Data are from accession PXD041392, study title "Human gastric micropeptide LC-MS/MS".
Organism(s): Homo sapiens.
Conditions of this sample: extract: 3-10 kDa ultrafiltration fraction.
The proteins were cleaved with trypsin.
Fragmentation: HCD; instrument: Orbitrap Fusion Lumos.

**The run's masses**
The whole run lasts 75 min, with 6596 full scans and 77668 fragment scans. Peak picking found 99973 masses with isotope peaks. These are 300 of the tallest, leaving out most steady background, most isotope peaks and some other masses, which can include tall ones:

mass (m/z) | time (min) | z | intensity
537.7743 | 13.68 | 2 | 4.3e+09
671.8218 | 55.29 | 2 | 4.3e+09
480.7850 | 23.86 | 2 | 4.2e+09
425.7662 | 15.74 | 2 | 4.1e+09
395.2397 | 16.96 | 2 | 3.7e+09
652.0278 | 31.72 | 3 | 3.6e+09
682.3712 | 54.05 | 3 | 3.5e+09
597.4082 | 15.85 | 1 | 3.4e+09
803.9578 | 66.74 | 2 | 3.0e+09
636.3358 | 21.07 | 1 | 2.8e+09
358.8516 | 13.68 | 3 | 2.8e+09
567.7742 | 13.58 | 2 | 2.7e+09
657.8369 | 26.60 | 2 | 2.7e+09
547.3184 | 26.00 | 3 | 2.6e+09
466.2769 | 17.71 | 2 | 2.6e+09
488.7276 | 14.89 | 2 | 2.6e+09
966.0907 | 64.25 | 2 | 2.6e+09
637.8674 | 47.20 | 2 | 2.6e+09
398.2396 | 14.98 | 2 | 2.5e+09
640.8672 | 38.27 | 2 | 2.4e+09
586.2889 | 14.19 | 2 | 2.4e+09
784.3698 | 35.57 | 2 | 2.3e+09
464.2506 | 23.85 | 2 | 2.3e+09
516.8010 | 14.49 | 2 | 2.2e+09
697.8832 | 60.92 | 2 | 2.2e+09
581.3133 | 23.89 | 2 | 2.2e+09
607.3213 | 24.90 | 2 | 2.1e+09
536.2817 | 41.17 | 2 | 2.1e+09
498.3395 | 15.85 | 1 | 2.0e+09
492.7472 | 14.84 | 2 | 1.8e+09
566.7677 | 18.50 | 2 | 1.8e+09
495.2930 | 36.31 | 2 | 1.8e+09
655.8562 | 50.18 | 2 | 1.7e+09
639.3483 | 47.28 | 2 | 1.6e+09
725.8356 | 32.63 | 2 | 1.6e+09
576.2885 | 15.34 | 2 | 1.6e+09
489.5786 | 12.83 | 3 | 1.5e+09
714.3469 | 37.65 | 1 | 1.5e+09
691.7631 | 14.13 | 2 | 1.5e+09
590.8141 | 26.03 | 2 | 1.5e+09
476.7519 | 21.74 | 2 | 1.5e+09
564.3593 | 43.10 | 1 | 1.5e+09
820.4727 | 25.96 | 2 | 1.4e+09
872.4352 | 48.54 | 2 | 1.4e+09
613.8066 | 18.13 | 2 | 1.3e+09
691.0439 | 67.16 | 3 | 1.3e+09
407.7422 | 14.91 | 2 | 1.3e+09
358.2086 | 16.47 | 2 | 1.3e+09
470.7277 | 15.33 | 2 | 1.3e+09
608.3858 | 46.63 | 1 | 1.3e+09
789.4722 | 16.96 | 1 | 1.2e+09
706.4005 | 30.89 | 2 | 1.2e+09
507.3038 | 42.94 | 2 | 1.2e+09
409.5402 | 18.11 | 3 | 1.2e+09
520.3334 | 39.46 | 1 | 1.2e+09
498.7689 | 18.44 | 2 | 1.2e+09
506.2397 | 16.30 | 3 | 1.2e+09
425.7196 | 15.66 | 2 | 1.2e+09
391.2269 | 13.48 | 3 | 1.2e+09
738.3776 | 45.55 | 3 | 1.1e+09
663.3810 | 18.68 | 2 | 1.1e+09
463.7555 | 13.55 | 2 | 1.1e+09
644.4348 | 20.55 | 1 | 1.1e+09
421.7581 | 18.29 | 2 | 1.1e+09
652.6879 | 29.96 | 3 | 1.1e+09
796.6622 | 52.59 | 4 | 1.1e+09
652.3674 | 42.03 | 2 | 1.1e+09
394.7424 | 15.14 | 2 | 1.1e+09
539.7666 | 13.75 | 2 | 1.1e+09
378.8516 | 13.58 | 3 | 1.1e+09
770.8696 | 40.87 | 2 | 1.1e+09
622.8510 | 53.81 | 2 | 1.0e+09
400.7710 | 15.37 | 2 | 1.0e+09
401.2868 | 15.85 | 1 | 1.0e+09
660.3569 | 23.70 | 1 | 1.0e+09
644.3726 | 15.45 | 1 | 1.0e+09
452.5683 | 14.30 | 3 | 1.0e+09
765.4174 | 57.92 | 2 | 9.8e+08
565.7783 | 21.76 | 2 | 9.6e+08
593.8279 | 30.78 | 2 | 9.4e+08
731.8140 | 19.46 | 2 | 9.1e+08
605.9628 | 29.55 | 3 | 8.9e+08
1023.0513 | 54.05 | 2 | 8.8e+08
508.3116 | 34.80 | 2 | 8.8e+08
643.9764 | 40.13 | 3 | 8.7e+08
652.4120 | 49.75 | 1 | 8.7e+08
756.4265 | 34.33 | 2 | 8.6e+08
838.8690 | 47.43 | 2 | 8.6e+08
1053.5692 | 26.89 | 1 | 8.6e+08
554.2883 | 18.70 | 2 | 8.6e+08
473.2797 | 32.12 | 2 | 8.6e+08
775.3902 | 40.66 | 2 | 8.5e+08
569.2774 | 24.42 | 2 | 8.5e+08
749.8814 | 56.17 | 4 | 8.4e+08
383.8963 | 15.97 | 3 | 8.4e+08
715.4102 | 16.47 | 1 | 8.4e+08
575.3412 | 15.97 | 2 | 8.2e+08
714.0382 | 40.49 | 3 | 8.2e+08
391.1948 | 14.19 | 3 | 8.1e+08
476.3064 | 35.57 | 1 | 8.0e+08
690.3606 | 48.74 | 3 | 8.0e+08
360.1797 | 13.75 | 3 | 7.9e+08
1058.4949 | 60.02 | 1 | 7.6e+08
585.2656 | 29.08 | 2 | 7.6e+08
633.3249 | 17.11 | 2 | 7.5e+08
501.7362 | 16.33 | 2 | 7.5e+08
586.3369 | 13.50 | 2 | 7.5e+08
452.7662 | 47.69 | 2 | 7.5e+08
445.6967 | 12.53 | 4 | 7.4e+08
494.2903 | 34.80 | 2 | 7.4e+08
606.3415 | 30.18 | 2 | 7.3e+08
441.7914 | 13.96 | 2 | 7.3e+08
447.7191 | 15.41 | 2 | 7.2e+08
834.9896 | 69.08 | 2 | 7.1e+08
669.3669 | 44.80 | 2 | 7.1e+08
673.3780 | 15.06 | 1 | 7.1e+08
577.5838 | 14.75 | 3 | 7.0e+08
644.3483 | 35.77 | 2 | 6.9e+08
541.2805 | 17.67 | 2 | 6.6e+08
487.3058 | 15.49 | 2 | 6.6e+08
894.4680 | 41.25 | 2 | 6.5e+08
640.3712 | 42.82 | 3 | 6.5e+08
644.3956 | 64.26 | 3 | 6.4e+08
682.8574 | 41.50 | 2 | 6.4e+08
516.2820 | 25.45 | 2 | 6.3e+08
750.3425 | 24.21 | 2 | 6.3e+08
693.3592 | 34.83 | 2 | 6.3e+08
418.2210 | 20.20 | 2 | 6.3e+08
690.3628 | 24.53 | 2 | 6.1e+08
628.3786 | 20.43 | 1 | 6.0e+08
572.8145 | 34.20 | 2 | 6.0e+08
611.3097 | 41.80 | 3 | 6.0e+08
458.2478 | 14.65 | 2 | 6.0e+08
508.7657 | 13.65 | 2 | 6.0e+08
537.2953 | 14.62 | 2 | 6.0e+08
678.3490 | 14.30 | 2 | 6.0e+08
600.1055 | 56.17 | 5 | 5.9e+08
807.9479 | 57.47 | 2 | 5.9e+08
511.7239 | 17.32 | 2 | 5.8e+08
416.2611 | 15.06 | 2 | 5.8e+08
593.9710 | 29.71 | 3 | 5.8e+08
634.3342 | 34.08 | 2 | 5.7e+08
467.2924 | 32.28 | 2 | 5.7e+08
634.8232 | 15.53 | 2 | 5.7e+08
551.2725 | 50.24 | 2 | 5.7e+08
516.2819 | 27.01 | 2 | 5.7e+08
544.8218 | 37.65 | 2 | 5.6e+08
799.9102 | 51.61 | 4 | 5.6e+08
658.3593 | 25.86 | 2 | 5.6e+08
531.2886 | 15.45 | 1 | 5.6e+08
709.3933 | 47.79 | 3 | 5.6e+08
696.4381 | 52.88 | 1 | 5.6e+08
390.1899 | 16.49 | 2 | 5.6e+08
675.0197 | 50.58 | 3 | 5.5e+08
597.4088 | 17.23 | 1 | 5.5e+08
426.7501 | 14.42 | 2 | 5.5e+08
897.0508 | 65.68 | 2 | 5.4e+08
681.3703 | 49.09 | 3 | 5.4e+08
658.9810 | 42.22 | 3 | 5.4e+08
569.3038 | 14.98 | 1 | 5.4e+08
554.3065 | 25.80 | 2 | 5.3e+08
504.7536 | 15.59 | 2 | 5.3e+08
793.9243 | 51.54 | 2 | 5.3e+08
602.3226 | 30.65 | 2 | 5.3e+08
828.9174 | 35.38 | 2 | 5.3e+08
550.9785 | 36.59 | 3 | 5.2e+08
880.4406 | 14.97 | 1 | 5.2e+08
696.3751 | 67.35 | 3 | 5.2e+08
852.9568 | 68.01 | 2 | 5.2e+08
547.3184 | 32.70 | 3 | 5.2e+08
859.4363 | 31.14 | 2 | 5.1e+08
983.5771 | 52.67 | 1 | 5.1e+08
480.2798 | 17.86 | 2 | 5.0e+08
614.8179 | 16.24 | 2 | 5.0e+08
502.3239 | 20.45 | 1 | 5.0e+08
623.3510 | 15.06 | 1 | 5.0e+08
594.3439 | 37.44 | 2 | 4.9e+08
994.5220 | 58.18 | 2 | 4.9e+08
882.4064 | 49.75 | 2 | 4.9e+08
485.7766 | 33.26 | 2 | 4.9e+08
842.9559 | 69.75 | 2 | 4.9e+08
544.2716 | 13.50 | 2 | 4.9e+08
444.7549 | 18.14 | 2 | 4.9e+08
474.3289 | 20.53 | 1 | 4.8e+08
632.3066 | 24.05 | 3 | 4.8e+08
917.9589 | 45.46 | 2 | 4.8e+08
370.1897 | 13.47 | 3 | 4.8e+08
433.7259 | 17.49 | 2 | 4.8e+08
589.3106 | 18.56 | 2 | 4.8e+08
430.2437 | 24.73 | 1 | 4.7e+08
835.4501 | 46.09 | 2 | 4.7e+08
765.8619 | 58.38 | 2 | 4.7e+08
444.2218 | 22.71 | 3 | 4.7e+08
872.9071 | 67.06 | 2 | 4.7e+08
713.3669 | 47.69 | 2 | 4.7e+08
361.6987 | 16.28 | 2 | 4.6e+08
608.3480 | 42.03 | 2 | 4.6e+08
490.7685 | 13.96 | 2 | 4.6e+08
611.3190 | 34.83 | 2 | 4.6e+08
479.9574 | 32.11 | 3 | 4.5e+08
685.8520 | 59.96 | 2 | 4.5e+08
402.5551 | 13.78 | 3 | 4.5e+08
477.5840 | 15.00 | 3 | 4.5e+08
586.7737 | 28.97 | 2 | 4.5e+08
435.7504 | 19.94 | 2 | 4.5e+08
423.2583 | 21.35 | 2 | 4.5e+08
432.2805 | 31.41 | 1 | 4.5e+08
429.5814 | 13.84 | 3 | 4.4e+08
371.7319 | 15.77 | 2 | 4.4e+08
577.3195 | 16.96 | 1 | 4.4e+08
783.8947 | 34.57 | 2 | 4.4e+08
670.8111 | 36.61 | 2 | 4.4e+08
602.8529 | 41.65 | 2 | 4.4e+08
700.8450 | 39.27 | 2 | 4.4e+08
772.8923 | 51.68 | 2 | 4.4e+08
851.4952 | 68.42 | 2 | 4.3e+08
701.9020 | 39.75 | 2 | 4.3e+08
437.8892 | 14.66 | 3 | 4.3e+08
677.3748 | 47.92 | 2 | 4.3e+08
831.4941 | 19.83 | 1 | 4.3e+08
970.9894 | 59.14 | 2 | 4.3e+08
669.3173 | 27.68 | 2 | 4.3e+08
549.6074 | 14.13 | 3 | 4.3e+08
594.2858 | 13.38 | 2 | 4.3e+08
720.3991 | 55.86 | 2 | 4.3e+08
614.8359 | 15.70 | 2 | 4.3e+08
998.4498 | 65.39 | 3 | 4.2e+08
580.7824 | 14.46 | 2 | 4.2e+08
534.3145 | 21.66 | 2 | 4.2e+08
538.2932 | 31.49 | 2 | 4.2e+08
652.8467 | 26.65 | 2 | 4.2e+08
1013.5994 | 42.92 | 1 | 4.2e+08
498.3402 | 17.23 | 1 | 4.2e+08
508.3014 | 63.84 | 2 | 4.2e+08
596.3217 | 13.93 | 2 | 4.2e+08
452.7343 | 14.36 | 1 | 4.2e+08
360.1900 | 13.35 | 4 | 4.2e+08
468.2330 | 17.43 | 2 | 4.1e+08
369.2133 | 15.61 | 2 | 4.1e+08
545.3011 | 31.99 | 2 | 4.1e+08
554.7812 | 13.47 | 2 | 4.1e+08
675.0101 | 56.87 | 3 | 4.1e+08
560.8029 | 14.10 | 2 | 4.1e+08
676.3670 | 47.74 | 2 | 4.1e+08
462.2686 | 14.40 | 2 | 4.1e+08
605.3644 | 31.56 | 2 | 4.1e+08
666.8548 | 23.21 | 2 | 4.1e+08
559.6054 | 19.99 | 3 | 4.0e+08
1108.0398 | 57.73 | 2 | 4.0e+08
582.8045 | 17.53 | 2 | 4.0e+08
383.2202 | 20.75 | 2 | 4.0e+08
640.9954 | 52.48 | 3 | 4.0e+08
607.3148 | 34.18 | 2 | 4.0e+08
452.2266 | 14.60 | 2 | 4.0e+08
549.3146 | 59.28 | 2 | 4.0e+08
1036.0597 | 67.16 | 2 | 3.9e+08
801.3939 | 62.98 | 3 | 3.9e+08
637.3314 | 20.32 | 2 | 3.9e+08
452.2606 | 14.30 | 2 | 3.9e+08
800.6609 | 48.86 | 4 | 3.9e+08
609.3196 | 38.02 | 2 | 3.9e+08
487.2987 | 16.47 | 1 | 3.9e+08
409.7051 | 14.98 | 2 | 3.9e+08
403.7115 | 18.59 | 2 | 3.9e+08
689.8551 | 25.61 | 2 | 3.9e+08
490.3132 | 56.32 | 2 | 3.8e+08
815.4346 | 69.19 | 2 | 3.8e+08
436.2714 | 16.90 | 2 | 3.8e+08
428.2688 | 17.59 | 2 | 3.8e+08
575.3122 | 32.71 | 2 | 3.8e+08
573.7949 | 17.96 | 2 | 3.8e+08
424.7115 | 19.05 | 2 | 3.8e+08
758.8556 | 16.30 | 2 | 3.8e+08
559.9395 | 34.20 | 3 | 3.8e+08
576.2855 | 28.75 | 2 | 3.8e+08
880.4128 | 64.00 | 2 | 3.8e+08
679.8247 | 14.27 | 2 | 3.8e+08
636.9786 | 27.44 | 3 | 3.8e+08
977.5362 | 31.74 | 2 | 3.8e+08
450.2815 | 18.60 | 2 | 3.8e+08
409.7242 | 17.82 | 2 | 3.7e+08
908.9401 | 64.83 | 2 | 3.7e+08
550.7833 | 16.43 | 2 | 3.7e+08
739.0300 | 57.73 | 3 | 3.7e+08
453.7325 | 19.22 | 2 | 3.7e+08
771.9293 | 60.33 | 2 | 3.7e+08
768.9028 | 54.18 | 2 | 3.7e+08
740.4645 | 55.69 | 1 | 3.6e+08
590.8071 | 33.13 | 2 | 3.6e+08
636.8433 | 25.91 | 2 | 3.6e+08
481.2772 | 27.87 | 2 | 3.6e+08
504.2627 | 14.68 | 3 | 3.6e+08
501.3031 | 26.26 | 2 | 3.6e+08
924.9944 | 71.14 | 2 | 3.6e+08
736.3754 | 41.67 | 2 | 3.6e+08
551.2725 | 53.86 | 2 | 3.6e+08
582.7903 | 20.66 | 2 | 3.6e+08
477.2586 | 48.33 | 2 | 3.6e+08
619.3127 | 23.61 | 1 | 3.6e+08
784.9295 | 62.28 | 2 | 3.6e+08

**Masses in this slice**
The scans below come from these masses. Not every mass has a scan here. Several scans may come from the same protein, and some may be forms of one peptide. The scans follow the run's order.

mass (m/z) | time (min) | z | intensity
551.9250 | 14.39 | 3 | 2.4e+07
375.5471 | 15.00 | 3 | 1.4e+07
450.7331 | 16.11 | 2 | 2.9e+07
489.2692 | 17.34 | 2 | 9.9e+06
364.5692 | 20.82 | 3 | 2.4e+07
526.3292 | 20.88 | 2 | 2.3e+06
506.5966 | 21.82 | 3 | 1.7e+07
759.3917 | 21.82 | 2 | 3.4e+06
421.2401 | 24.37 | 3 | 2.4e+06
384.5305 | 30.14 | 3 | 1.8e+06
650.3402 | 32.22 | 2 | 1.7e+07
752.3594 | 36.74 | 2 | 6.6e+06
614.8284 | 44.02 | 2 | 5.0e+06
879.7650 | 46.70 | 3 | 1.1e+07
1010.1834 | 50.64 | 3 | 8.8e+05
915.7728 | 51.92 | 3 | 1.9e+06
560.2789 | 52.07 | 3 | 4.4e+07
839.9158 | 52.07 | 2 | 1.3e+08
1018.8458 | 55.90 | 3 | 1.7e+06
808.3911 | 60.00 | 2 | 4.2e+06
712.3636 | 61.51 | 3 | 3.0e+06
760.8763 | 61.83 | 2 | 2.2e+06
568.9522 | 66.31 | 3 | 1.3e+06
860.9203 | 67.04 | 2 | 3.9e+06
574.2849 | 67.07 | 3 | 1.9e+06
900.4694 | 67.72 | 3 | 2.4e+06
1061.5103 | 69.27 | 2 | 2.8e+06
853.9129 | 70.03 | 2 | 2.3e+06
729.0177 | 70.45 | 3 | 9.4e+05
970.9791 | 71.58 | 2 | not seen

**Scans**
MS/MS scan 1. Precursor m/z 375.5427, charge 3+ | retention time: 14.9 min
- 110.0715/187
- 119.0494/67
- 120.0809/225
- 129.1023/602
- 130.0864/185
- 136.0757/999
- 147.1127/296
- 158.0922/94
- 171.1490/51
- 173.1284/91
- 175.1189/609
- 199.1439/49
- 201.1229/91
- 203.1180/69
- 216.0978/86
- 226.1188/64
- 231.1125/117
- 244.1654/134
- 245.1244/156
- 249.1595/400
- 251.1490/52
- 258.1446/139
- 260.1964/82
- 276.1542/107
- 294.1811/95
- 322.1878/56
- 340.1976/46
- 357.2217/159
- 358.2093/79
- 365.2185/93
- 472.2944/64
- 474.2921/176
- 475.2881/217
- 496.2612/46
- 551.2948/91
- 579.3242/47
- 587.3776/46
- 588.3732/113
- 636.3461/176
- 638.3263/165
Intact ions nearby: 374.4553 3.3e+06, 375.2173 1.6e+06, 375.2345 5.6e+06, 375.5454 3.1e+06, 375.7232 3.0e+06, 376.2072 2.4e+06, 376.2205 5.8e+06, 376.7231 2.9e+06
Peak annotations: 147.1127: y1+ +K | 294.1811: y2+ +F | 365.2185: y3+ +A | 496.2612: y4+ +M | 129.1023: y1-H2O+ | 130.0864: y1-NH3+ | 120.0809: immonium F
Candidate: KIQASTMAFK
How sure: 0.90
Other contenders: n/a

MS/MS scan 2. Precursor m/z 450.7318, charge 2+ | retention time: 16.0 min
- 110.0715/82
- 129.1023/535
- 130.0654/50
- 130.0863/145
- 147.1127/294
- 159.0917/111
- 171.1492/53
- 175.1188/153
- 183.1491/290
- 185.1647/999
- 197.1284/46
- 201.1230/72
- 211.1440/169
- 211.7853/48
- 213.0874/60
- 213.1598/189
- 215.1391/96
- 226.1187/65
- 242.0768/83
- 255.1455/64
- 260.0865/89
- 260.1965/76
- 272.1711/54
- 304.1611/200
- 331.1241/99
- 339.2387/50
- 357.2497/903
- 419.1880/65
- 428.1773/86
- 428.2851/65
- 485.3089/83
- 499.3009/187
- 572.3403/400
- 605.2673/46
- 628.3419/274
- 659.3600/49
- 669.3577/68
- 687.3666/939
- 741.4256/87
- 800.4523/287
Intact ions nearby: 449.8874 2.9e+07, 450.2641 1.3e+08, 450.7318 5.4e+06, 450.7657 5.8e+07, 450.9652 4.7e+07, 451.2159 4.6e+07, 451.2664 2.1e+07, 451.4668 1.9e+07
Peak annotations: 147.1127: y1+ +K | 260.1965: y2+ +L | 129.1023: y1-H2O+ | 130.0863: y1-NH3+ | 110.0715: immonium H
Candidate: (+26)-DSAHGFLK
How sure: 0.30
Other contenders: n/a

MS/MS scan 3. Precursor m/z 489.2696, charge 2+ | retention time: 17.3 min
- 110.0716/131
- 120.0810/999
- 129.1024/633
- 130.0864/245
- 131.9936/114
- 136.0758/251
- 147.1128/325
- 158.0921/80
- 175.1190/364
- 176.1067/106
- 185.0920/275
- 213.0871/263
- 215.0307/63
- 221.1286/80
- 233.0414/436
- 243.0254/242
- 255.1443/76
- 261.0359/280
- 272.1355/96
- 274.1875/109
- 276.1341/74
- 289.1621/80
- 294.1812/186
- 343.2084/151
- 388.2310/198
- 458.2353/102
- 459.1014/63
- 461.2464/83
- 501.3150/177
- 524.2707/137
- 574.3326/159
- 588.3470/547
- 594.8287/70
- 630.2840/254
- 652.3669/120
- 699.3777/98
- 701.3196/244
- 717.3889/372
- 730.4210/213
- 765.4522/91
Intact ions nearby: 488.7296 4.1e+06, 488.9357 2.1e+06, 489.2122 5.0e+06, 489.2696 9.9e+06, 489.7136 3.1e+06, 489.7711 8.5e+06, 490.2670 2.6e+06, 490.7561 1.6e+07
Peak annotations: 147.1128: y1+ +K | 294.1812: y2+ +F | 524.2707: y4+ +TE | 652.3669: y5+ +K | 765.4522: y6+ +L | 213.0871: b2+ +(+26)-DA | 129.1024: y1-H2O+ | 130.0864: y1-NH3+ | 185.0920: a2+ | 120.0810: immonium F
Candidate: (+26)-DALKTEFK
How sure: 0.75
Other contenders: n/a

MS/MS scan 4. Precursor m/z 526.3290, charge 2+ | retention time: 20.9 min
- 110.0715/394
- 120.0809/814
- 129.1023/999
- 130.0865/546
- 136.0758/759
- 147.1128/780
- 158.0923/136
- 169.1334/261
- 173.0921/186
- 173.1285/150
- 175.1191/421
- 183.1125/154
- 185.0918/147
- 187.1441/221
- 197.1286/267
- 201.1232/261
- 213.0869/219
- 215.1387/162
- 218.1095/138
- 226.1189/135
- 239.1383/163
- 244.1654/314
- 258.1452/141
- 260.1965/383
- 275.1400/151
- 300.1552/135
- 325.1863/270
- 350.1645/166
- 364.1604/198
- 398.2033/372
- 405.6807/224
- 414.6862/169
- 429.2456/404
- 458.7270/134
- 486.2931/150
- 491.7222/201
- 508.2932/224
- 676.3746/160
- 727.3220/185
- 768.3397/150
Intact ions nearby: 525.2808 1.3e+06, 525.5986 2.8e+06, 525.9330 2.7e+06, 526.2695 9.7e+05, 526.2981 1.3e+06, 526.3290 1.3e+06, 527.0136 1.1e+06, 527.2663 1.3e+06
Peak annotations: 147.1128: y1+ +K | 244.1654: y2+ +P | 197.1286: b2+ +(+26)-VA | 325.1863: b3+ +Q | 129.1023: y1-H2O+ | 130.0865: y1-NH3+ | 169.1334: a2+
Candidate: (+26)-VAQILKEPK
How sure: 0.50
Other contenders: KEPLNPLLK (0.05)

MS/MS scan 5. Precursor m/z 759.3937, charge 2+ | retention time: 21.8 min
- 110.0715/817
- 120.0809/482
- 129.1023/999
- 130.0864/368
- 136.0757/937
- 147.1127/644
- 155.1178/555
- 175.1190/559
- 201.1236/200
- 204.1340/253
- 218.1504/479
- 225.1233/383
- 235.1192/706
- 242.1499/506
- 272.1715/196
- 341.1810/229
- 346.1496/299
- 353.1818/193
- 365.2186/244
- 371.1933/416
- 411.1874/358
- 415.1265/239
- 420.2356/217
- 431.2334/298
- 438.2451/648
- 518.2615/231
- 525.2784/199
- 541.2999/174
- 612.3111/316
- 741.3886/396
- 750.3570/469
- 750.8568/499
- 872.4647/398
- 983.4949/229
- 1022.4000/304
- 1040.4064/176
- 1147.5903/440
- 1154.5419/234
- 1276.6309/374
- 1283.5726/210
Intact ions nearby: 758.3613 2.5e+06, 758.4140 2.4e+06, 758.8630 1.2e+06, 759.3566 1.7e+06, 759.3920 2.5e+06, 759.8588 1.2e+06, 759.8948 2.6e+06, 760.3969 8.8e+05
Peak annotations: 147.1127: y1+ +K | 204.1340: y2+ +G | 438.2451: y4+ +PH | 525.2784: y5+ +S | 612.3111: y6+ +S | 872.4647: y8+ +LF | 1147.5903: y10+ +FQ | 1276.6309: y11+ +E | 242.1499: b2+ +(+26)-SK | 371.1933: b3+ +E | 518.2615: b4+ +F | 129.1023: y1-H2O+ | 130.0864: y1-NH3+ | 420.2356: y4-H2O+ | 983.4949: y9-NH3+ | 225.1233: b2-NH3+ | 353.1818: b3-H2O+ | 741.3886: b6-H2O+ | 235.1192: int PH | 110.0715: immonium H | 120.0809: immonium F
Candidate: (+26)-SKEFQLFSSPHGK
How sure: 0.85
Other contenders: n/a

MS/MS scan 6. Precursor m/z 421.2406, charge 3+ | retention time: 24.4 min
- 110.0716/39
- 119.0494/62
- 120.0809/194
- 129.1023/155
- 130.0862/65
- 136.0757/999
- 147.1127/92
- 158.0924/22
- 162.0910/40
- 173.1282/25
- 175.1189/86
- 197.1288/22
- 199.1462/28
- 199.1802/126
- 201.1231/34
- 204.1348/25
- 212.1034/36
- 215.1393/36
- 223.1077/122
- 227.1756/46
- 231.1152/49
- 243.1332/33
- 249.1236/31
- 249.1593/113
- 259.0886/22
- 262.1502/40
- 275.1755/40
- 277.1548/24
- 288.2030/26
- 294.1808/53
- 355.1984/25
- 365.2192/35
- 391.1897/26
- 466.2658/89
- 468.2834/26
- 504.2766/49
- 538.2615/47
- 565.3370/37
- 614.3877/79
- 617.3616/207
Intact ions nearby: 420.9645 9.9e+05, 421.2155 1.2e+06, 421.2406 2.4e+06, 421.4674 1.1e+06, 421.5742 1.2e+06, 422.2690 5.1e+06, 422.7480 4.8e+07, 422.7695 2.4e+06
Peak annotations: 147.1127: y1+ +K | 614.3877: y5+ | 277.1548: b2+ +YL | 129.1023: y1-H2O+ | 130.0862: y1-NH3+ | 249.1593: a2+ | 215.1393: int LE-CO | 243.1332: int LE | 355.1984: int PEK | 468.2834: int LPEK | 136.0757: immonium Y
Candidate: YLEELPEKLK
How sure: 0.90
Other contenders: n/a

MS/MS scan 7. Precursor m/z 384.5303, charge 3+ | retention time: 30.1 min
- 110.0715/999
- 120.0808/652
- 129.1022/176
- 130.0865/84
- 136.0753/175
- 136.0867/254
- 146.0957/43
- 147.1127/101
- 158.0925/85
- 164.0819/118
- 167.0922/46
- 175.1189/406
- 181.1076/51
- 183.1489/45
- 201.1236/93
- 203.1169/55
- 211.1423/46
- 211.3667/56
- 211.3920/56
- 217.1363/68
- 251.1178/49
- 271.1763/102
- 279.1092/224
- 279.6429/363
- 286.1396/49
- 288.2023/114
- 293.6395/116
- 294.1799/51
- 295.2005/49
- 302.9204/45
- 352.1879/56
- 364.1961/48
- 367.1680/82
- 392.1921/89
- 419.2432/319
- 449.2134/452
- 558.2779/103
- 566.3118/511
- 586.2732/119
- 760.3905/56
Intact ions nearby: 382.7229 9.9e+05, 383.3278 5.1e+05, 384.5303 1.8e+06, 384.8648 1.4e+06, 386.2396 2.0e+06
Peak annotations: 175.1189: y1+ +R | 288.2023: y2+ +L | 419.2432: y3+ +M | 566.3118: y4+ +F | 352.1879: y5++ +H | 760.3905: y6+ +G | 164.0819: b1+ +(+26)-H | 279.1092: b2+ +D | 392.1921: b3+ +L | 449.2134: b4+ +G | 586.2732: b5+ +H | 293.6395: b5++ | 158.0925: y1-NH3+ | 271.1763: y2-NH3+ | 136.0867: a1+ | 364.1961: a3+ | 558.2779: a5+ | 286.1396: int DLG | 110.0715: immonium H | 120.0808: immonium F
Candidate: (+26)-HDLGHFMLR
How sure: 0.85
Other contenders: n/a

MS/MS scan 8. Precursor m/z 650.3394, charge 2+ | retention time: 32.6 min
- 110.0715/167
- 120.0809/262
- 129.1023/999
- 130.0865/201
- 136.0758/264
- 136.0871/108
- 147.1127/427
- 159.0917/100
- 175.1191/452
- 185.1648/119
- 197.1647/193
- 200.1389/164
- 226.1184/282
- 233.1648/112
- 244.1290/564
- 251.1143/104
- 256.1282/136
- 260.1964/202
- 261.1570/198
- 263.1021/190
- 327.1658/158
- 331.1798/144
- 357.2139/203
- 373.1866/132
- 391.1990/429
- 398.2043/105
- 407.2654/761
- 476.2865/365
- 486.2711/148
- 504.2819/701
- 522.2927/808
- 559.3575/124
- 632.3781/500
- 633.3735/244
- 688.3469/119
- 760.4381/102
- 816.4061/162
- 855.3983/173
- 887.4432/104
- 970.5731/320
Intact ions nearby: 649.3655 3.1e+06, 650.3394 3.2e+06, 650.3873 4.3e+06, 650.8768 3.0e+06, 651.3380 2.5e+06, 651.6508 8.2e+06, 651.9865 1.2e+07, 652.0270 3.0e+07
Peak annotations: 147.1127: y1+ +K | 261.1570: y2+ +N | 251.1143: b2+ +(+26)-HS | 855.3983: b7+ | 129.1023: y1-H2O+ | 130.0865: y1-NH3+ | 244.1290: y2-NH3+ | 136.0871: a1+ | 110.0715: immonium H | 120.0809: immonium F
Candidate: (+26)-HSTIFENLANK
How sure: 0.25
Other contenders: n/a

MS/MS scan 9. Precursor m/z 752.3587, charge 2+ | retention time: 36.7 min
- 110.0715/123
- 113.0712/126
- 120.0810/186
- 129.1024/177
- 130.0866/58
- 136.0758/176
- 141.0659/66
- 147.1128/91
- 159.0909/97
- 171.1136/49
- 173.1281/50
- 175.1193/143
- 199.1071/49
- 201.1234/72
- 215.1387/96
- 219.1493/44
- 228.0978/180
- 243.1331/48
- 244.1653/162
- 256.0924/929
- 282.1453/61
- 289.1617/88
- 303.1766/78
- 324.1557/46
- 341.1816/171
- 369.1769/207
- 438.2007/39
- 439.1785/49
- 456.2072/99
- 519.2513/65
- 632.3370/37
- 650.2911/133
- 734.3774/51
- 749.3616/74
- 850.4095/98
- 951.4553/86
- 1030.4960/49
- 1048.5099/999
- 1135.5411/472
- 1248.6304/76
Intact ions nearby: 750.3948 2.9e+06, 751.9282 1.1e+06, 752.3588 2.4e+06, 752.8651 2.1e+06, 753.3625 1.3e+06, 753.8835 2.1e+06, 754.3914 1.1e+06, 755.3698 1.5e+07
Peak annotations: 175.1193: y1+ +R | 303.1766: y3+ +GA | 519.2513: y5+ +SE | 650.2911: y6+ +M | 749.3616: y7+ +V | 850.4095: y8+ +T | 951.4553: y9+ +T | 1048.5099: y10+ +P | 1135.5411: y11+ +S | 1248.6304: y12+ +L | 141.0659: b1+ +(+26)-N | 256.0924: b2+ +D | 369.1769: b3+ +L | 456.2072: b4+ +S | 1030.4960: y10-H2O+ | 438.2007: b4-H2O+ | 439.1785: b4-NH3+ | 113.0712: a1+ | 228.0978: a2+ | 341.1816: a3+ | 171.1136: int PT-CO | 173.1281: int LS-CO | 199.1071: int PT | 201.1234: int LS
Candidate: (+26)-NDLSPTTVMSEGAR
How sure: 0.85
Other contenders: n/a

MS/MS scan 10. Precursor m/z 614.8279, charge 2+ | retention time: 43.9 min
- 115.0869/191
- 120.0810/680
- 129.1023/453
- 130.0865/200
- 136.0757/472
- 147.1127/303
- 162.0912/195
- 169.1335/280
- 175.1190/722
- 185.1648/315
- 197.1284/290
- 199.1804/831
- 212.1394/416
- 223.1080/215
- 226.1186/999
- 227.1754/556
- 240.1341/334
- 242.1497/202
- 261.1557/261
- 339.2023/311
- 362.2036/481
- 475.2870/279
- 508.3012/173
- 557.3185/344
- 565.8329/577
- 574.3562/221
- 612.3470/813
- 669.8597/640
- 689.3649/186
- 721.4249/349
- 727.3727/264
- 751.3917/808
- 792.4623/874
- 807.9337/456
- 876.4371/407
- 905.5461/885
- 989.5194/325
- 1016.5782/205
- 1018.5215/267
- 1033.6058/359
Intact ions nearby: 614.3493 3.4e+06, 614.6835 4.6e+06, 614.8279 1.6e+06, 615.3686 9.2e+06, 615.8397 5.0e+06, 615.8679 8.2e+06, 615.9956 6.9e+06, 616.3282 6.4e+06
Peak annotations: 175.1190: y1+ +R | 876.4371: y8+ | 989.5194: y9+ +I | 240.1341: b2+ +(+26)-NV | 223.1080: b2-NH3+ | 212.1394: a2+
Candidate: (+26)-NVIGLQMGTNR
How sure: 0.35
Other contenders: n/a

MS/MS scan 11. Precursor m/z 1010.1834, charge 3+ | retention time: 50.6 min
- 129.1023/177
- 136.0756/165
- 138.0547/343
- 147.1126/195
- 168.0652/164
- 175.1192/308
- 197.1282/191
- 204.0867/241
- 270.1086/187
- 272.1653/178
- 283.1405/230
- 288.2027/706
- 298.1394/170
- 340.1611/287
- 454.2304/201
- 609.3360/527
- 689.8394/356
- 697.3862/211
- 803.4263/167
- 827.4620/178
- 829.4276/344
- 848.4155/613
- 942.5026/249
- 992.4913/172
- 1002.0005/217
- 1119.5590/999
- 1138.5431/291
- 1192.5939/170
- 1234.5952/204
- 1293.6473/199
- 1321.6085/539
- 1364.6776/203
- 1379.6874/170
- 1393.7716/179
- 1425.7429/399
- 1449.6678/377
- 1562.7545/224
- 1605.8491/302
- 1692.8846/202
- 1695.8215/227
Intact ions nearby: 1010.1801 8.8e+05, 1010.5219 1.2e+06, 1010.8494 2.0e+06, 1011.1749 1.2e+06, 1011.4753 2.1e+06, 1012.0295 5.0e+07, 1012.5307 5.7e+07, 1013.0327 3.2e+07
Peak annotations: 147.1126: y1+ +K | 609.3360: y5+ | 829.4276: y7+ +GY | 942.5026: y8+ +I | 1425.7429: y13+ | 1692.8846: y16+ +PAV | 272.1653: b3+ +LGT | 129.1023: y1-H2O+ | 454.2304: b5-H2O+ | 136.0756: immonium Y
Candidate: LGTAEIEDAIADHPAVPESAVIGYPHDIK
How sure: 0.90
Other contenders: n/a

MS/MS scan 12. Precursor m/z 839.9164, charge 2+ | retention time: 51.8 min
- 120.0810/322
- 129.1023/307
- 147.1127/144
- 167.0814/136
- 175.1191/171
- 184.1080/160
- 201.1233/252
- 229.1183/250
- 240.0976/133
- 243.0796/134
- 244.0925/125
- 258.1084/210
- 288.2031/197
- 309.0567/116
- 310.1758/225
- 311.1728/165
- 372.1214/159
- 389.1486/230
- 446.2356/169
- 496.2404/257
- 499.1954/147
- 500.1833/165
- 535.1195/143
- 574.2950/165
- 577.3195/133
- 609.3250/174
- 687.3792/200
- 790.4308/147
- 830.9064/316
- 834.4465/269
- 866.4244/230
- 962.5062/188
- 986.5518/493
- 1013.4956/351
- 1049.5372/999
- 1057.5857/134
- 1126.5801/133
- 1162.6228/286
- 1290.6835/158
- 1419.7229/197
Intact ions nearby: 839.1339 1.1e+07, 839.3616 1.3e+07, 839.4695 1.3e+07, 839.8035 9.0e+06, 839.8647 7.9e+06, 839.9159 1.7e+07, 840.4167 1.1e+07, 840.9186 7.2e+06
Peak annotations: 175.1191: y1+ +R | 446.2356: y4+ +AAE | 574.2950: y5+ +Q | 687.3792: y6+ +L | 834.4465: y7+ +F | 962.5062: y8+ +Q | 1049.5372: y9+ +S | 1162.6228: y10+ +I | 1290.6835: y11+ +Q | 1419.7229: y12+ +E | 389.1486: b3+ +QME | 243.0796: b2-NH3+ | 372.1214: b3-NH3+ | 499.1954: b4-H2O+ | 500.1833: b4-NH3+ | 830.9064: parent-H2O++ | 201.1233: int IS | 240.0976: int EQ-H2O | 258.1084: int EQ | 120.0810: immonium F
Candidate: QMEQISQFLQAAER
How sure: 0.99
Other contenders: n/a

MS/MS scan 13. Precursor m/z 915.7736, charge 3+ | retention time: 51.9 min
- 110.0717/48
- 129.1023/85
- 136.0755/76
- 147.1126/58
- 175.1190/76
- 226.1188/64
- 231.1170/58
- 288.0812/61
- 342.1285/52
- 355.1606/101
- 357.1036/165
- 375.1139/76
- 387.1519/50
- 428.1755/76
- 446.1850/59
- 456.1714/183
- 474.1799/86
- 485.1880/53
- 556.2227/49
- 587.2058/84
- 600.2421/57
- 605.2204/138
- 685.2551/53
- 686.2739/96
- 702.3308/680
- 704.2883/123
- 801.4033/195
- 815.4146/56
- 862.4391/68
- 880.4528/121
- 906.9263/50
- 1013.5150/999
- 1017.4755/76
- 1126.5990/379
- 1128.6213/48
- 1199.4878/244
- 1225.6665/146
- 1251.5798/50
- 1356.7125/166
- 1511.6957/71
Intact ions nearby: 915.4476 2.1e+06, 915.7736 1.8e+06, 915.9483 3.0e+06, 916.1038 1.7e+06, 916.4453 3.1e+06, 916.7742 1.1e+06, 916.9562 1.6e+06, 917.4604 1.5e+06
Peak annotations: 175.1190: y1+ +R | 801.4033: y7+ | 1017.4755: y9+ +SE | 1251.5798: y11+ +SF | 1511.6957: y13+ +PY | 880.4528: b8+ | 862.4391: b8-H2O+ | 110.0717: immonium H | 136.0755: immonium Y
Candidate: N(deam)HNSLLSLPQEPYSFSEPAQQAMR
How sure: 0.45
Other contenders: NHN(deam)SLLSLPQEPYSFSEPAQQAMR (0.35)

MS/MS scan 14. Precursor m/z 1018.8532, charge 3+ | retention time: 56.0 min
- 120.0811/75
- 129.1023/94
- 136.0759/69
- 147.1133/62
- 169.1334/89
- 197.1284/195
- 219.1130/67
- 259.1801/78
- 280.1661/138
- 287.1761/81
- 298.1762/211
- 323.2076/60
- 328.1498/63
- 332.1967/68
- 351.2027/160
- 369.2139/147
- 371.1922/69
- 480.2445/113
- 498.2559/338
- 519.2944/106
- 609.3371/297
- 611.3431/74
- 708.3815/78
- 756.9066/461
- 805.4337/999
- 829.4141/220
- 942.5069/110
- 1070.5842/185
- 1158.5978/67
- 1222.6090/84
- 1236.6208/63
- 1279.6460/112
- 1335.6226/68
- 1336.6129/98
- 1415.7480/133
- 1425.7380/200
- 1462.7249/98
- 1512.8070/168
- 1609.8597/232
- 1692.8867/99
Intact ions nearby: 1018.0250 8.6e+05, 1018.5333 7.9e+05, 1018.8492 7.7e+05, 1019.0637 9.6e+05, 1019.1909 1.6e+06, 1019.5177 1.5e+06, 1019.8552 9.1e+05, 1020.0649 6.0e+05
Peak annotations: 147.1133: y1+ +K | 609.3371: y5+ | 829.4141: y7+ +GY | 942.5069: y8+ +I | 1425.7380: y13+ | 1692.8867: y16+ +PAV | 1222.6090: y23++ | 197.1284: b2+ +(+26)-LG | 298.1762: b3+ +T | 369.2139: b4+ +A | 498.2559: b5+ +E | 611.3431: b6+ +I | 129.1023: y1-H2O+ | 280.1661: b3-H2O+ | 351.2027: b4-H2O+ | 480.2445: b5-H2O+ | 169.1334: a2+ | 371.1922: int DAIA | 136.0759: immonium Y
Candidate: (+26)-LGTAEIEDAIADHPAVPESAVIGYPHDIK
How sure: 0.40
Other contenders: n/a

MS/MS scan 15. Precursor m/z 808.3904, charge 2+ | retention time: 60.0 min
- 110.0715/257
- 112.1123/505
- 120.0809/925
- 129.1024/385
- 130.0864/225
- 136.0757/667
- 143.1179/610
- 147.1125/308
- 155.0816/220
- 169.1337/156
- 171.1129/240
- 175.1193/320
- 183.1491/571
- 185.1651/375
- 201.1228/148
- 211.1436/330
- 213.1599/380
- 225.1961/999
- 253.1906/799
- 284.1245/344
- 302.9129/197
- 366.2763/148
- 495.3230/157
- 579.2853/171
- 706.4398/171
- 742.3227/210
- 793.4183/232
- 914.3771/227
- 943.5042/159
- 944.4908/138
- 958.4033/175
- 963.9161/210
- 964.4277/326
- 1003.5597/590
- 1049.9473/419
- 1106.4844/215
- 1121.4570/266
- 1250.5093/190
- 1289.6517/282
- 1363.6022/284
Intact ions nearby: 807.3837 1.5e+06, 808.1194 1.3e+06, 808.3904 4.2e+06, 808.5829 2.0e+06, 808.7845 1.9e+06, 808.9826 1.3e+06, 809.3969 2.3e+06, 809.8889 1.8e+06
Peak annotations: 147.1125: y1+ +K | 742.3227: y6+ | 958.4033: y8+ +TD | 1121.4570: y9+ +Y | 1250.5093: y10+ +E | 1363.6022: y11+ +L | 253.1906: b2+ +(+26)-LL | 366.2763: b3+ +L | 495.3230: b4+ +E | 129.1024: y1-H2O+ | 130.0864: y1-NH3+ | 112.1123: a1+ | 225.1961: a2+ | 136.0757: immonium Y
Candidate: (+26)-LLLEYTDSSYEEK
How sure: 0.85
Other contenders: n/a

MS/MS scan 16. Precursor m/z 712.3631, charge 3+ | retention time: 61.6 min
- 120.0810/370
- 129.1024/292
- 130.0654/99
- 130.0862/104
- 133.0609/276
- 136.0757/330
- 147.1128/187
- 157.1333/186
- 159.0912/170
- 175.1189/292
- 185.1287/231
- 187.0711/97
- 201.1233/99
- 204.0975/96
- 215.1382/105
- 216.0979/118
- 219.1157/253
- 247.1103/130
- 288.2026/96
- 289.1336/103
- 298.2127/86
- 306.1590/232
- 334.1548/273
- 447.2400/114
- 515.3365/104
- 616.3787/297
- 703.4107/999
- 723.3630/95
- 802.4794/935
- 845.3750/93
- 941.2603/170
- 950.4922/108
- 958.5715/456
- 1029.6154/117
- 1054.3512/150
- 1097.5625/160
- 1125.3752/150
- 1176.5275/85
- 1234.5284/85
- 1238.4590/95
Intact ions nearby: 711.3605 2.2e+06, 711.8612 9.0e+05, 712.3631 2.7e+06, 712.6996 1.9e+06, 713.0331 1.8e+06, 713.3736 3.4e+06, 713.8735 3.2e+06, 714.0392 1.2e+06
Peak annotations: 175.1189: y1+ +R | 288.2026: y2+ +I | 515.3365: y4+ +NL | 616.3787: y5+ +T | 703.4107: y6+ +S | 802.4794: y7+ +V | 958.5715: y9+ +GV | 1029.6154: y10+ +A | 334.1548: b2+ +WF | 447.2400: b3+ +L | 1234.5284: b11+ | 306.1590: a2+ | 216.0979: int TN | 120.0810: immonium F | 159.0912: immonium W
Candidate: WFLN(deam)GQEETAGVVSTNLIR
How sure: 0.85
Other contenders: n/a

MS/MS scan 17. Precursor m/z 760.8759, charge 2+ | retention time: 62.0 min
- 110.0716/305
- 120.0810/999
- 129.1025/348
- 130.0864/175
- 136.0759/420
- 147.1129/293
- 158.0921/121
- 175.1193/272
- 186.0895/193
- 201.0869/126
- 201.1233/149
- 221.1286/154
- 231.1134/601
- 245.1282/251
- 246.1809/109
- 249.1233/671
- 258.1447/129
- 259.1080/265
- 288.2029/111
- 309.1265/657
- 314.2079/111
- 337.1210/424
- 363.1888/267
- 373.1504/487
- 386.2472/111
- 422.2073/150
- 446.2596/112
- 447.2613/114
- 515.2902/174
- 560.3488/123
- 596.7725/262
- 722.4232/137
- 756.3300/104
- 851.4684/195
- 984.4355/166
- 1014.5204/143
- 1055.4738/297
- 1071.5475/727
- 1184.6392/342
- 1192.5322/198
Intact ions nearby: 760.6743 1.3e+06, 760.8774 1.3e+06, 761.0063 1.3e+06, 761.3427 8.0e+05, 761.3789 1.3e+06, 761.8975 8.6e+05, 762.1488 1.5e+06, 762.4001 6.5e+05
Peak annotations: 175.1193: y1+ +R | 288.2029: y2+ +I | 722.4232: y6+ | 851.4684: y7+ +E | 1014.5204: y8+ +Y | 1071.5475: y9+ +G | 1184.6392: y10+ +L | 337.1210: b2+ +(+26)-M(ox)Y | 158.0921: y1-NH3+ | 309.1265: a2+ | 422.2073: a3+ | 136.0759: immonium Y
Candidate: (+26)-M(ox)YLGYEYVTAIR
How sure: 0.75
Other contenders: n/a

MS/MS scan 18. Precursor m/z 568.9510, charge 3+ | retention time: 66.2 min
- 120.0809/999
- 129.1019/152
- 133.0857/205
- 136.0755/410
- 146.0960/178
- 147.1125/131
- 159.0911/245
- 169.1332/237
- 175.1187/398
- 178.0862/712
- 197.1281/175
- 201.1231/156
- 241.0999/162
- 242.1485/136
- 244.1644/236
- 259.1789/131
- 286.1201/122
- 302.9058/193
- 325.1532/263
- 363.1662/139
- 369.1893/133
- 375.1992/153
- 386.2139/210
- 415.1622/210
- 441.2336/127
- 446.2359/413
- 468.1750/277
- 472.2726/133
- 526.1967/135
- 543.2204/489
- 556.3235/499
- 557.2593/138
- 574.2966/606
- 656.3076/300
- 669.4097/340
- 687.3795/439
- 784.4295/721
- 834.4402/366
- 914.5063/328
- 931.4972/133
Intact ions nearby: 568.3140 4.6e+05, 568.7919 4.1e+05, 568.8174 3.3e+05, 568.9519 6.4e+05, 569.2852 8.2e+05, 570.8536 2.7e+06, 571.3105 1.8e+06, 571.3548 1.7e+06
Against scan 12, the neutral mass is about 26.01 Da heavier. Recurring here: scan 12's y1+, y4+, y5+, y6+ and y7+. Moved by the same mass: scan 12's b3+ to 415.1622.
Peak annotations: 175.1187: y1+ +R | 375.1992: y3+ +AE | 446.2359: y4+ +A | 574.2966: y5+ +Q | 687.3795: y6+ +L | 834.4402: y7+ +F | 286.1201: b2+ +(+26)-QM | 415.1622: b3+ +E | 543.2204: b4+ +Q | 656.3076: b5+ +I | 557.2593: y5-NH3+ | 526.1967: b4-NH3+ | 201.1231: int IS | 242.1485: int QI | 363.1662: int SQF | 120.0809: immonium F
Candidate: (+26)-QMEQISQFLQAAER
How sure: 0.90
Other contenders: n/a

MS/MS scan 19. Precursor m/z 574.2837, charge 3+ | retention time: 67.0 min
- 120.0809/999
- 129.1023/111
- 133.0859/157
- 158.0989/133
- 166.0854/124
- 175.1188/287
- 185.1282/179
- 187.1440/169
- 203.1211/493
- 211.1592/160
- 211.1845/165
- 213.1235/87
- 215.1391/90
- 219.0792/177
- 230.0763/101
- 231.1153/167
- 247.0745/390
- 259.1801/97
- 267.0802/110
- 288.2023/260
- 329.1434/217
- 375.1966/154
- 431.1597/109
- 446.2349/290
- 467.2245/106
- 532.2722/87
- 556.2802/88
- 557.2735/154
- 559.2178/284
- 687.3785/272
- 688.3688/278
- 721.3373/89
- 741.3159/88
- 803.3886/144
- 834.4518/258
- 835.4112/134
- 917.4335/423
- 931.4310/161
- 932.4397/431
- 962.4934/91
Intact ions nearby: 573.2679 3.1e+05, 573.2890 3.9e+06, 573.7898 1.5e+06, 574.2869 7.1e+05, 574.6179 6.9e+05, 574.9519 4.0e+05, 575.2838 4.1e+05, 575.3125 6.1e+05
Compared with scan 12, the neutral mass is about 42.01 Da heavier. The peaks in common include scan 12's y1+, y4+, y6+ and y7+. Moved by the same mass: scan 12's b3+ to 431.1597.
Peak annotations: 175.1188: y1+ +R | 375.1966: y3+ +AE | 446.2349: y4+ +A | 687.3785: y6+ +LQ | 834.4518: y7+ +F | 431.1597: b3+ +(ac)-QME | 559.2178: b4+ +Q | 556.2802: y5-H2O+ | 741.3159: b6-H2O+ | 120.0809: immonium F
Candidate: (ac)-QMEQISQFLQAAER
How sure: 0.90
Other contenders: n/a

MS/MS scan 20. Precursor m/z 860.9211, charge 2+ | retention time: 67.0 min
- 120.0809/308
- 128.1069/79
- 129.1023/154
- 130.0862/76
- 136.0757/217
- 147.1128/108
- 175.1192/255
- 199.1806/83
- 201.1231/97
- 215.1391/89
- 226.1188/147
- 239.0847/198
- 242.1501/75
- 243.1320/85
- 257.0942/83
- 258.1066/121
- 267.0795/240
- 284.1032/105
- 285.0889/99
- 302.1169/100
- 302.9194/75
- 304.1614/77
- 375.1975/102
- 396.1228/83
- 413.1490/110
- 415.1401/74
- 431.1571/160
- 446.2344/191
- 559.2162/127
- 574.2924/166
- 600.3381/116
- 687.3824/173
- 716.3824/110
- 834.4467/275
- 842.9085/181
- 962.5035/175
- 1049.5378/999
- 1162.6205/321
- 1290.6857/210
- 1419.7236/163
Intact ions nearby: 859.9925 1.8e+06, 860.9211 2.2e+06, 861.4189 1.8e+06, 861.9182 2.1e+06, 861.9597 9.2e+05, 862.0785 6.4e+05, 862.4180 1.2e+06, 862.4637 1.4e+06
Against scan 18, this peptide measures about 16.00 Da heavier. Shared peaks include that scan's y1+, y3+, y4+, y5+, y6+ and y7+. Moved by the same mass: that scan's b2+ to 302.1169, b3+ to 431.1571, b4+ to 559.2162.
Peak annotations: 175.1192: y1+ +R | 304.1614: y2+ +E | 375.1975: y3+ +A | 446.2344: y4+ +A | 574.2924: y5+ +Q | 687.3824: y6+ +L | 834.4467: y7+ +F | 962.5035: y8+ +Q | 1049.5378: y9+ +S | 1162.6205: y10+ +I | 1290.6857: y11+ +Q | 1419.7236: y12+ +E | 302.1169: b2+ +(+26)-QM(ox) | 431.1571: b3+ +E | 559.2162: b4+ +Q | 284.1032: b2-H2O+ | 285.0889: b2-NH3+ | 413.1490: b3-H2O+ | 201.1231: int IS | 242.1501: int QI | 258.1066: int EQ | 120.0809: immonium F
Candidate: (+26)-QM(ox)EQISQFLQAAER
How sure: 0.90
Other contenders: n/a

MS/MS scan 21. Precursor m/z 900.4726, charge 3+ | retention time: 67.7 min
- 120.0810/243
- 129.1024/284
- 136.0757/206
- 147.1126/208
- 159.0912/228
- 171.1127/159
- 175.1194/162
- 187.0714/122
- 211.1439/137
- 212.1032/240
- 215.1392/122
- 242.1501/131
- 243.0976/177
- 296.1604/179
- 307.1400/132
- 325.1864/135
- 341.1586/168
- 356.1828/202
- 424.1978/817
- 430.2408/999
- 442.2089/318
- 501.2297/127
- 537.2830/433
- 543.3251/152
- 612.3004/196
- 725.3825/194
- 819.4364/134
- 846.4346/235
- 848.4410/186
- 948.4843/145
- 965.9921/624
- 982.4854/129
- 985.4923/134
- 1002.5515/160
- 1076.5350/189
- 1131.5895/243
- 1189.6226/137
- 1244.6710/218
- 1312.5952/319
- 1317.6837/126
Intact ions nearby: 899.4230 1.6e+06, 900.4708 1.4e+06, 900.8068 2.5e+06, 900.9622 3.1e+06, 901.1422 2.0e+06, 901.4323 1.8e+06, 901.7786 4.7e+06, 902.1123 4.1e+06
Peak annotations: 147.1126: y1+ +K | 848.4410: y7+ | 985.4923: y8+ +H | 1312.5952: y11+ +PDD | 965.9921: y17++ | 341.1586: b3+ +(+26)-AGW | 442.2089: b4+ +T | 129.1024: y1-H2O+ | 424.1978: b4-H2O+ | 537.2830: b5-H2O+ | 296.1604: int TPP | 159.0912: immonium W
Candidate: (+26)-AGWTIITPPTPIIPDDHPLWMSSK
How sure: 0.40
Other contenders: n/a

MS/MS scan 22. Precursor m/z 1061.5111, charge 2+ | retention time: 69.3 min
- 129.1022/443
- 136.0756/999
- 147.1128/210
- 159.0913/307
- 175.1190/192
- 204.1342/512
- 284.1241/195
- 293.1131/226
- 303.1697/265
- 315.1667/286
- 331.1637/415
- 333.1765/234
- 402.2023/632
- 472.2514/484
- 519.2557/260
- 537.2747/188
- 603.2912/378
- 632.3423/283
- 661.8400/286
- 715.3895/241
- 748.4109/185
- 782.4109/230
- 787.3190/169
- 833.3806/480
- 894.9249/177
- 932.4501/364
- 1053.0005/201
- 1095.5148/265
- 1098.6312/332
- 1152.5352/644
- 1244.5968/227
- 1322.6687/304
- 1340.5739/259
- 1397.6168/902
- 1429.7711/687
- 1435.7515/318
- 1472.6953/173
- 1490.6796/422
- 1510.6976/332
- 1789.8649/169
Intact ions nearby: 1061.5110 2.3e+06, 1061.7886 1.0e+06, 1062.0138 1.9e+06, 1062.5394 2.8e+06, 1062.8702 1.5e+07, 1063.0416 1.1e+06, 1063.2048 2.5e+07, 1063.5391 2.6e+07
Peak annotations: 147.1128: y1+ +K | 204.1342: y2+ +G | 333.1765: y3+ +E | 519.2557: y4+ +W | 632.3423: y5+ +L | 1244.5968: y10+ | 1472.6953: y12+ +DI | 894.9249: y15++ +NTT | 1490.6796: b13+ | 129.1022: y1-H2O+ | 315.1667: y3-H2O+ | 1053.0005: parent-NH3++ | 136.0756: immonium Y | 159.0913: immonium W
Candidate: YGINTTDIFQTVDLWEGK and a sodium ion in place of a proton (+21.982 Da), position not fixed by the fragments
How sure: 0.40
Other contenders: n/a

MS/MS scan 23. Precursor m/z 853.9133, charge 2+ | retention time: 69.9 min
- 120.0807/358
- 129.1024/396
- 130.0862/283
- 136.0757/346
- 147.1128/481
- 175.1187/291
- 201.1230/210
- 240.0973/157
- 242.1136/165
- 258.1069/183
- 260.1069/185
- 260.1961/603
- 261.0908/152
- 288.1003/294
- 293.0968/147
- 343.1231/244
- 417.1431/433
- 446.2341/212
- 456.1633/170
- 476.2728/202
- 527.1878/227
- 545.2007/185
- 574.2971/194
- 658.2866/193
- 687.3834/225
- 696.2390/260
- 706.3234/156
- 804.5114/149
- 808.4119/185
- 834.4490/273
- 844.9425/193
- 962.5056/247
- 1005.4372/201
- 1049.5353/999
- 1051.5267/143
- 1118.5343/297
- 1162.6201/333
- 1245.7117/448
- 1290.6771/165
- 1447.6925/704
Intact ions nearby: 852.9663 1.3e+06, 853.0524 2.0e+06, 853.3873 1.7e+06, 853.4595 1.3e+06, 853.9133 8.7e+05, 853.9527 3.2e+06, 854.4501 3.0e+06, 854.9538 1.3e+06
Compared with scan 12, this peptide measures about 27.99 Da heavier. Recurring here: that scan's y4+, y5+, y6+, y7+, y8+, y9+, y10+ and y11+. Moved by the same mass: scan 12's b3+ to 417.1431.
Peak annotations: 175.1187: y1+ +R | 446.2341: y4+ +AAE | 574.2971: y5+ +Q | 687.3834: y6+ +L | 834.4490: y7+ +F | 962.5056: y8+ +Q | 1049.5353: y9+ +S | 1162.6201: y10+ +I | 1290.6771: y11+ +Q | 288.1003: b2+ +(fo)-QM | 417.1431: b3+ +E | 545.2007: b4+ +Q | 658.2866: b5+ +I | 527.1878: b4-H2O+ | 260.1069: a2+ | 201.1230: int IS | 240.0973: int EQ-H2O | 258.1069: int EQ | 261.0908: int ME | 120.0807: immonium F
Candidate: (fo)-QMEQISQFLQAAER
How sure: 0.85
Other contenders: n/a

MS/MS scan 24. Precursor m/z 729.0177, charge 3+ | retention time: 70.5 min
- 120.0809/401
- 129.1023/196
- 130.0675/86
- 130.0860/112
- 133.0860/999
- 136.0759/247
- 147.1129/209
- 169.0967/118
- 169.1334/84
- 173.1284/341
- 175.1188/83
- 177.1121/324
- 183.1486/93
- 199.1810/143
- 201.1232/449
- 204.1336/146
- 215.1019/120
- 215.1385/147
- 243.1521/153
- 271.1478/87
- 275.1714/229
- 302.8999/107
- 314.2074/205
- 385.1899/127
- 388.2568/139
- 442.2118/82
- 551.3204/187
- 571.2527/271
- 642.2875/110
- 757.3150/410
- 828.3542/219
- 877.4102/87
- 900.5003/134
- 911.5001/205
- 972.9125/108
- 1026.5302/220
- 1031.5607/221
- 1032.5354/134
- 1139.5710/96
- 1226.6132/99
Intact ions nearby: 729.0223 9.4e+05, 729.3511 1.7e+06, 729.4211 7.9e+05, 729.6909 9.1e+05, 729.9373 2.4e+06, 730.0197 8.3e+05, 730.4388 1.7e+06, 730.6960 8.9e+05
Peak annotations: 147.1129: y1+ +K | 204.1336: y2+ +G | 275.1714: y3+ +A | 388.2568: y4+ +I | 551.3204: y5+ +Y | 911.5001: y9+ | 1026.5302: y10+ +D | 271.1478: b2+ +(+26)-IM | 385.1899: b3+ +N | 442.2118: b4+ +G | 571.2527: b5+ +E | 642.2875: b6+ +A | 757.3150: b7+ +D | 828.3542: b8+ +A | 129.1023: y1-H2O+ | 130.0860: y1-NH3+ | 243.1521: a2+ | 173.1284: int SL-CO | 201.1232: int SL | 120.0809: immonium F | 136.0759: immonium Y
Candidate: (+26)-IMNGEADAMSLDGGFVYIAGK
How sure: 0.90
Other contenders: n/a

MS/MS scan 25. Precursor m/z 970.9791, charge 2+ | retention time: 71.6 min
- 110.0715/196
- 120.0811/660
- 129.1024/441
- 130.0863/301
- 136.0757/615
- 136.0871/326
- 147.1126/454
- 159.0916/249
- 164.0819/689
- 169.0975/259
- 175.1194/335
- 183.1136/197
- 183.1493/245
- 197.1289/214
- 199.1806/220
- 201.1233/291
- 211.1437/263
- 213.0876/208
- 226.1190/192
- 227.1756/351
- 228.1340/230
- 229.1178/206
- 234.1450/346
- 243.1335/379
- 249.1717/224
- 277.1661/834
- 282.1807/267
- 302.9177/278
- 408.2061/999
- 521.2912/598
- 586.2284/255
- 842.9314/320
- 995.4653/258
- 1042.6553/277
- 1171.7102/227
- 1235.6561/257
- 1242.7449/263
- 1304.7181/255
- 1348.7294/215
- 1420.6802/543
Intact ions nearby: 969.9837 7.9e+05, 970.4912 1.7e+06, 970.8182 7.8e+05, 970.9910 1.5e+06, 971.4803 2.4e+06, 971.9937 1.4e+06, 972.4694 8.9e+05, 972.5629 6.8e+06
Peak annotations: 147.1126: y1+ +K | 234.1450: y2+ +S | 1420.6802: y12+ | 164.0819: b1+ +(+26)-H | 277.1661: b2+ +L | 408.2061: b3+ +M | 521.2912: b4+ +L | 995.4653: b8+ | 129.1024: y1-H2O+ | 130.0863: y1-NH3+ | 136.0871: a1+ | 249.1717: a2+ | 183.1493: int LP-CO | 199.1806: int LL-CO | 201.1233: int DL-CO | 211.1437: int LP | 213.0876: int PD | 227.1756: int LL | 229.1178: int DL | 243.1335: int LE | 110.0715: immonium H | 120.0811: immonium F
Candidate: (+26)-HLMLPDFDLLEDIESK
How sure: 0.40
Other contenders: n/a

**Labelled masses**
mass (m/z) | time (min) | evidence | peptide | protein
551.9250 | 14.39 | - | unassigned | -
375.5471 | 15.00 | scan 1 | KIQASTMAFK | TAGLN2
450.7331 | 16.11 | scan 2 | (+26)-DSAHGFLK (only a guess) | TF, if the peptide is right
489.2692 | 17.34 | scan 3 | (+26)-DALKTEFK (uncertain) | ATP5F1EP2 (or a close relative), if the peptide is right
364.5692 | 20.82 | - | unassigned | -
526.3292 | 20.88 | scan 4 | (+26)-VAQILKEPK (uncertain) | ATP5PO, if the peptide is right
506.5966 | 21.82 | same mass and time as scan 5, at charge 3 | (+26)-SKEFQLFSSPHGK | TF
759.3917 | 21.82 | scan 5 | (+26)-SKEFQLFSSPHGK | TF
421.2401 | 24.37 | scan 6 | YLEELPEKLK | GSTM1 (or a close relative)
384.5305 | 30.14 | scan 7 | (+26)-HDLGHFMLR | BLVRB
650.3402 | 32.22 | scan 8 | (+26)-HSTIFENLANK (only a guess) | TF, if the peptide is right
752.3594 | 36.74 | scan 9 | (+26)-NDLSPTTVMSEGAR | BLVRB
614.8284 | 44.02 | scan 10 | (+26)-NVIGLQMGTNR (only a guess) | TAGLN2, if the peptide is right
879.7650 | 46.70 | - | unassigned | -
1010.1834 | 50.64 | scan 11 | LGTAEIEDAIADHPAVPESAVIGYPHDIK | ACSS1
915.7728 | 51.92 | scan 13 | N(deam)HNSLLSLPQEPYSFSEPAQQAMR (site uncertain) | GAA
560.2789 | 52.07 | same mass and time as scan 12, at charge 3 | QMEQISQFLQAAER | TAGLN2
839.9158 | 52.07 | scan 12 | QMEQISQFLQAAER | TAGLN2
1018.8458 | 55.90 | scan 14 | (+26)-LGTAEIEDAIADHPAVPESAVIGYPHDIK (only a guess) | ACSS1, if the peptide is right
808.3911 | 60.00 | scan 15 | (+26)-LLLEYTDSSYEEK | GSTM1 (or a close relative)
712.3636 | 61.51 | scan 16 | WFLN(deam)GQEETAGVVSTNLIR | HLA-DPB1
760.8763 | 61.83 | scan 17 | (+26)-M(ox)YLGYEYVTAIR (uncertain) | TF, if the peptide is right
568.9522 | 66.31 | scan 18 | (+26)-QMEQISQFLQAAER | TAGLN2
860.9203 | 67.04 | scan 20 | (+26)-QM(ox)EQISQFLQAAER | TAGLN2
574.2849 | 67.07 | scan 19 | (ac)-QMEQISQFLQAAER | TAGLN2
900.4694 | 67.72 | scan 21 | (+26)-AGWTIITPPTPIIPDDHPLWMSSK (only a guess) | GATM, if the peptide is right
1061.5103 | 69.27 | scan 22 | YGINTTDIFQTVDLWEGK with a sodium ion in place of a proton (+21.982 Da); the site is not settled (only a guess) | TAGLN2, if the peptide is right
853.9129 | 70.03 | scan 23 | (fo)-QMEQISQFLQAAER | TAGLN2
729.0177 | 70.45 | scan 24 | (+26)-IMNGEADAMSLDGGFVYIAGK | TF
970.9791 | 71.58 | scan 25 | (+26)-HLMLPDFDLLEDIESK (only a guess) | XRCC5, if the peptide is right

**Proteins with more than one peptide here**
- Scans 1, 12, 18, 19, 20 and 23: 2 peptides of Transgelin-2 (TAGLN2, P37802). These scans cover residues 79-102 of its 199 residues. Scans 10 and 22 may belong here too.
- Scans 5 and 24: 2 peptides of Serotransferrin (TF, P02787). These scans cover residues 298-310 and 400-420 of its 698 residues. Scans 2, 8 and 17 may belong here too.
- Scans 6 and 15: 2 peptides of Glutathione S-transferase Mu 1 (GSTM1, P09488). These scans cover residues 19-31 and 127-136 of its 218 residues. Each could also come from a close relative.
- Scans 7 and 9: 2 peptides of Flavin reductase (NADPH) (BLVRB, P30043). These scans cover residues 79-92 and 179-187 of its 206 residues.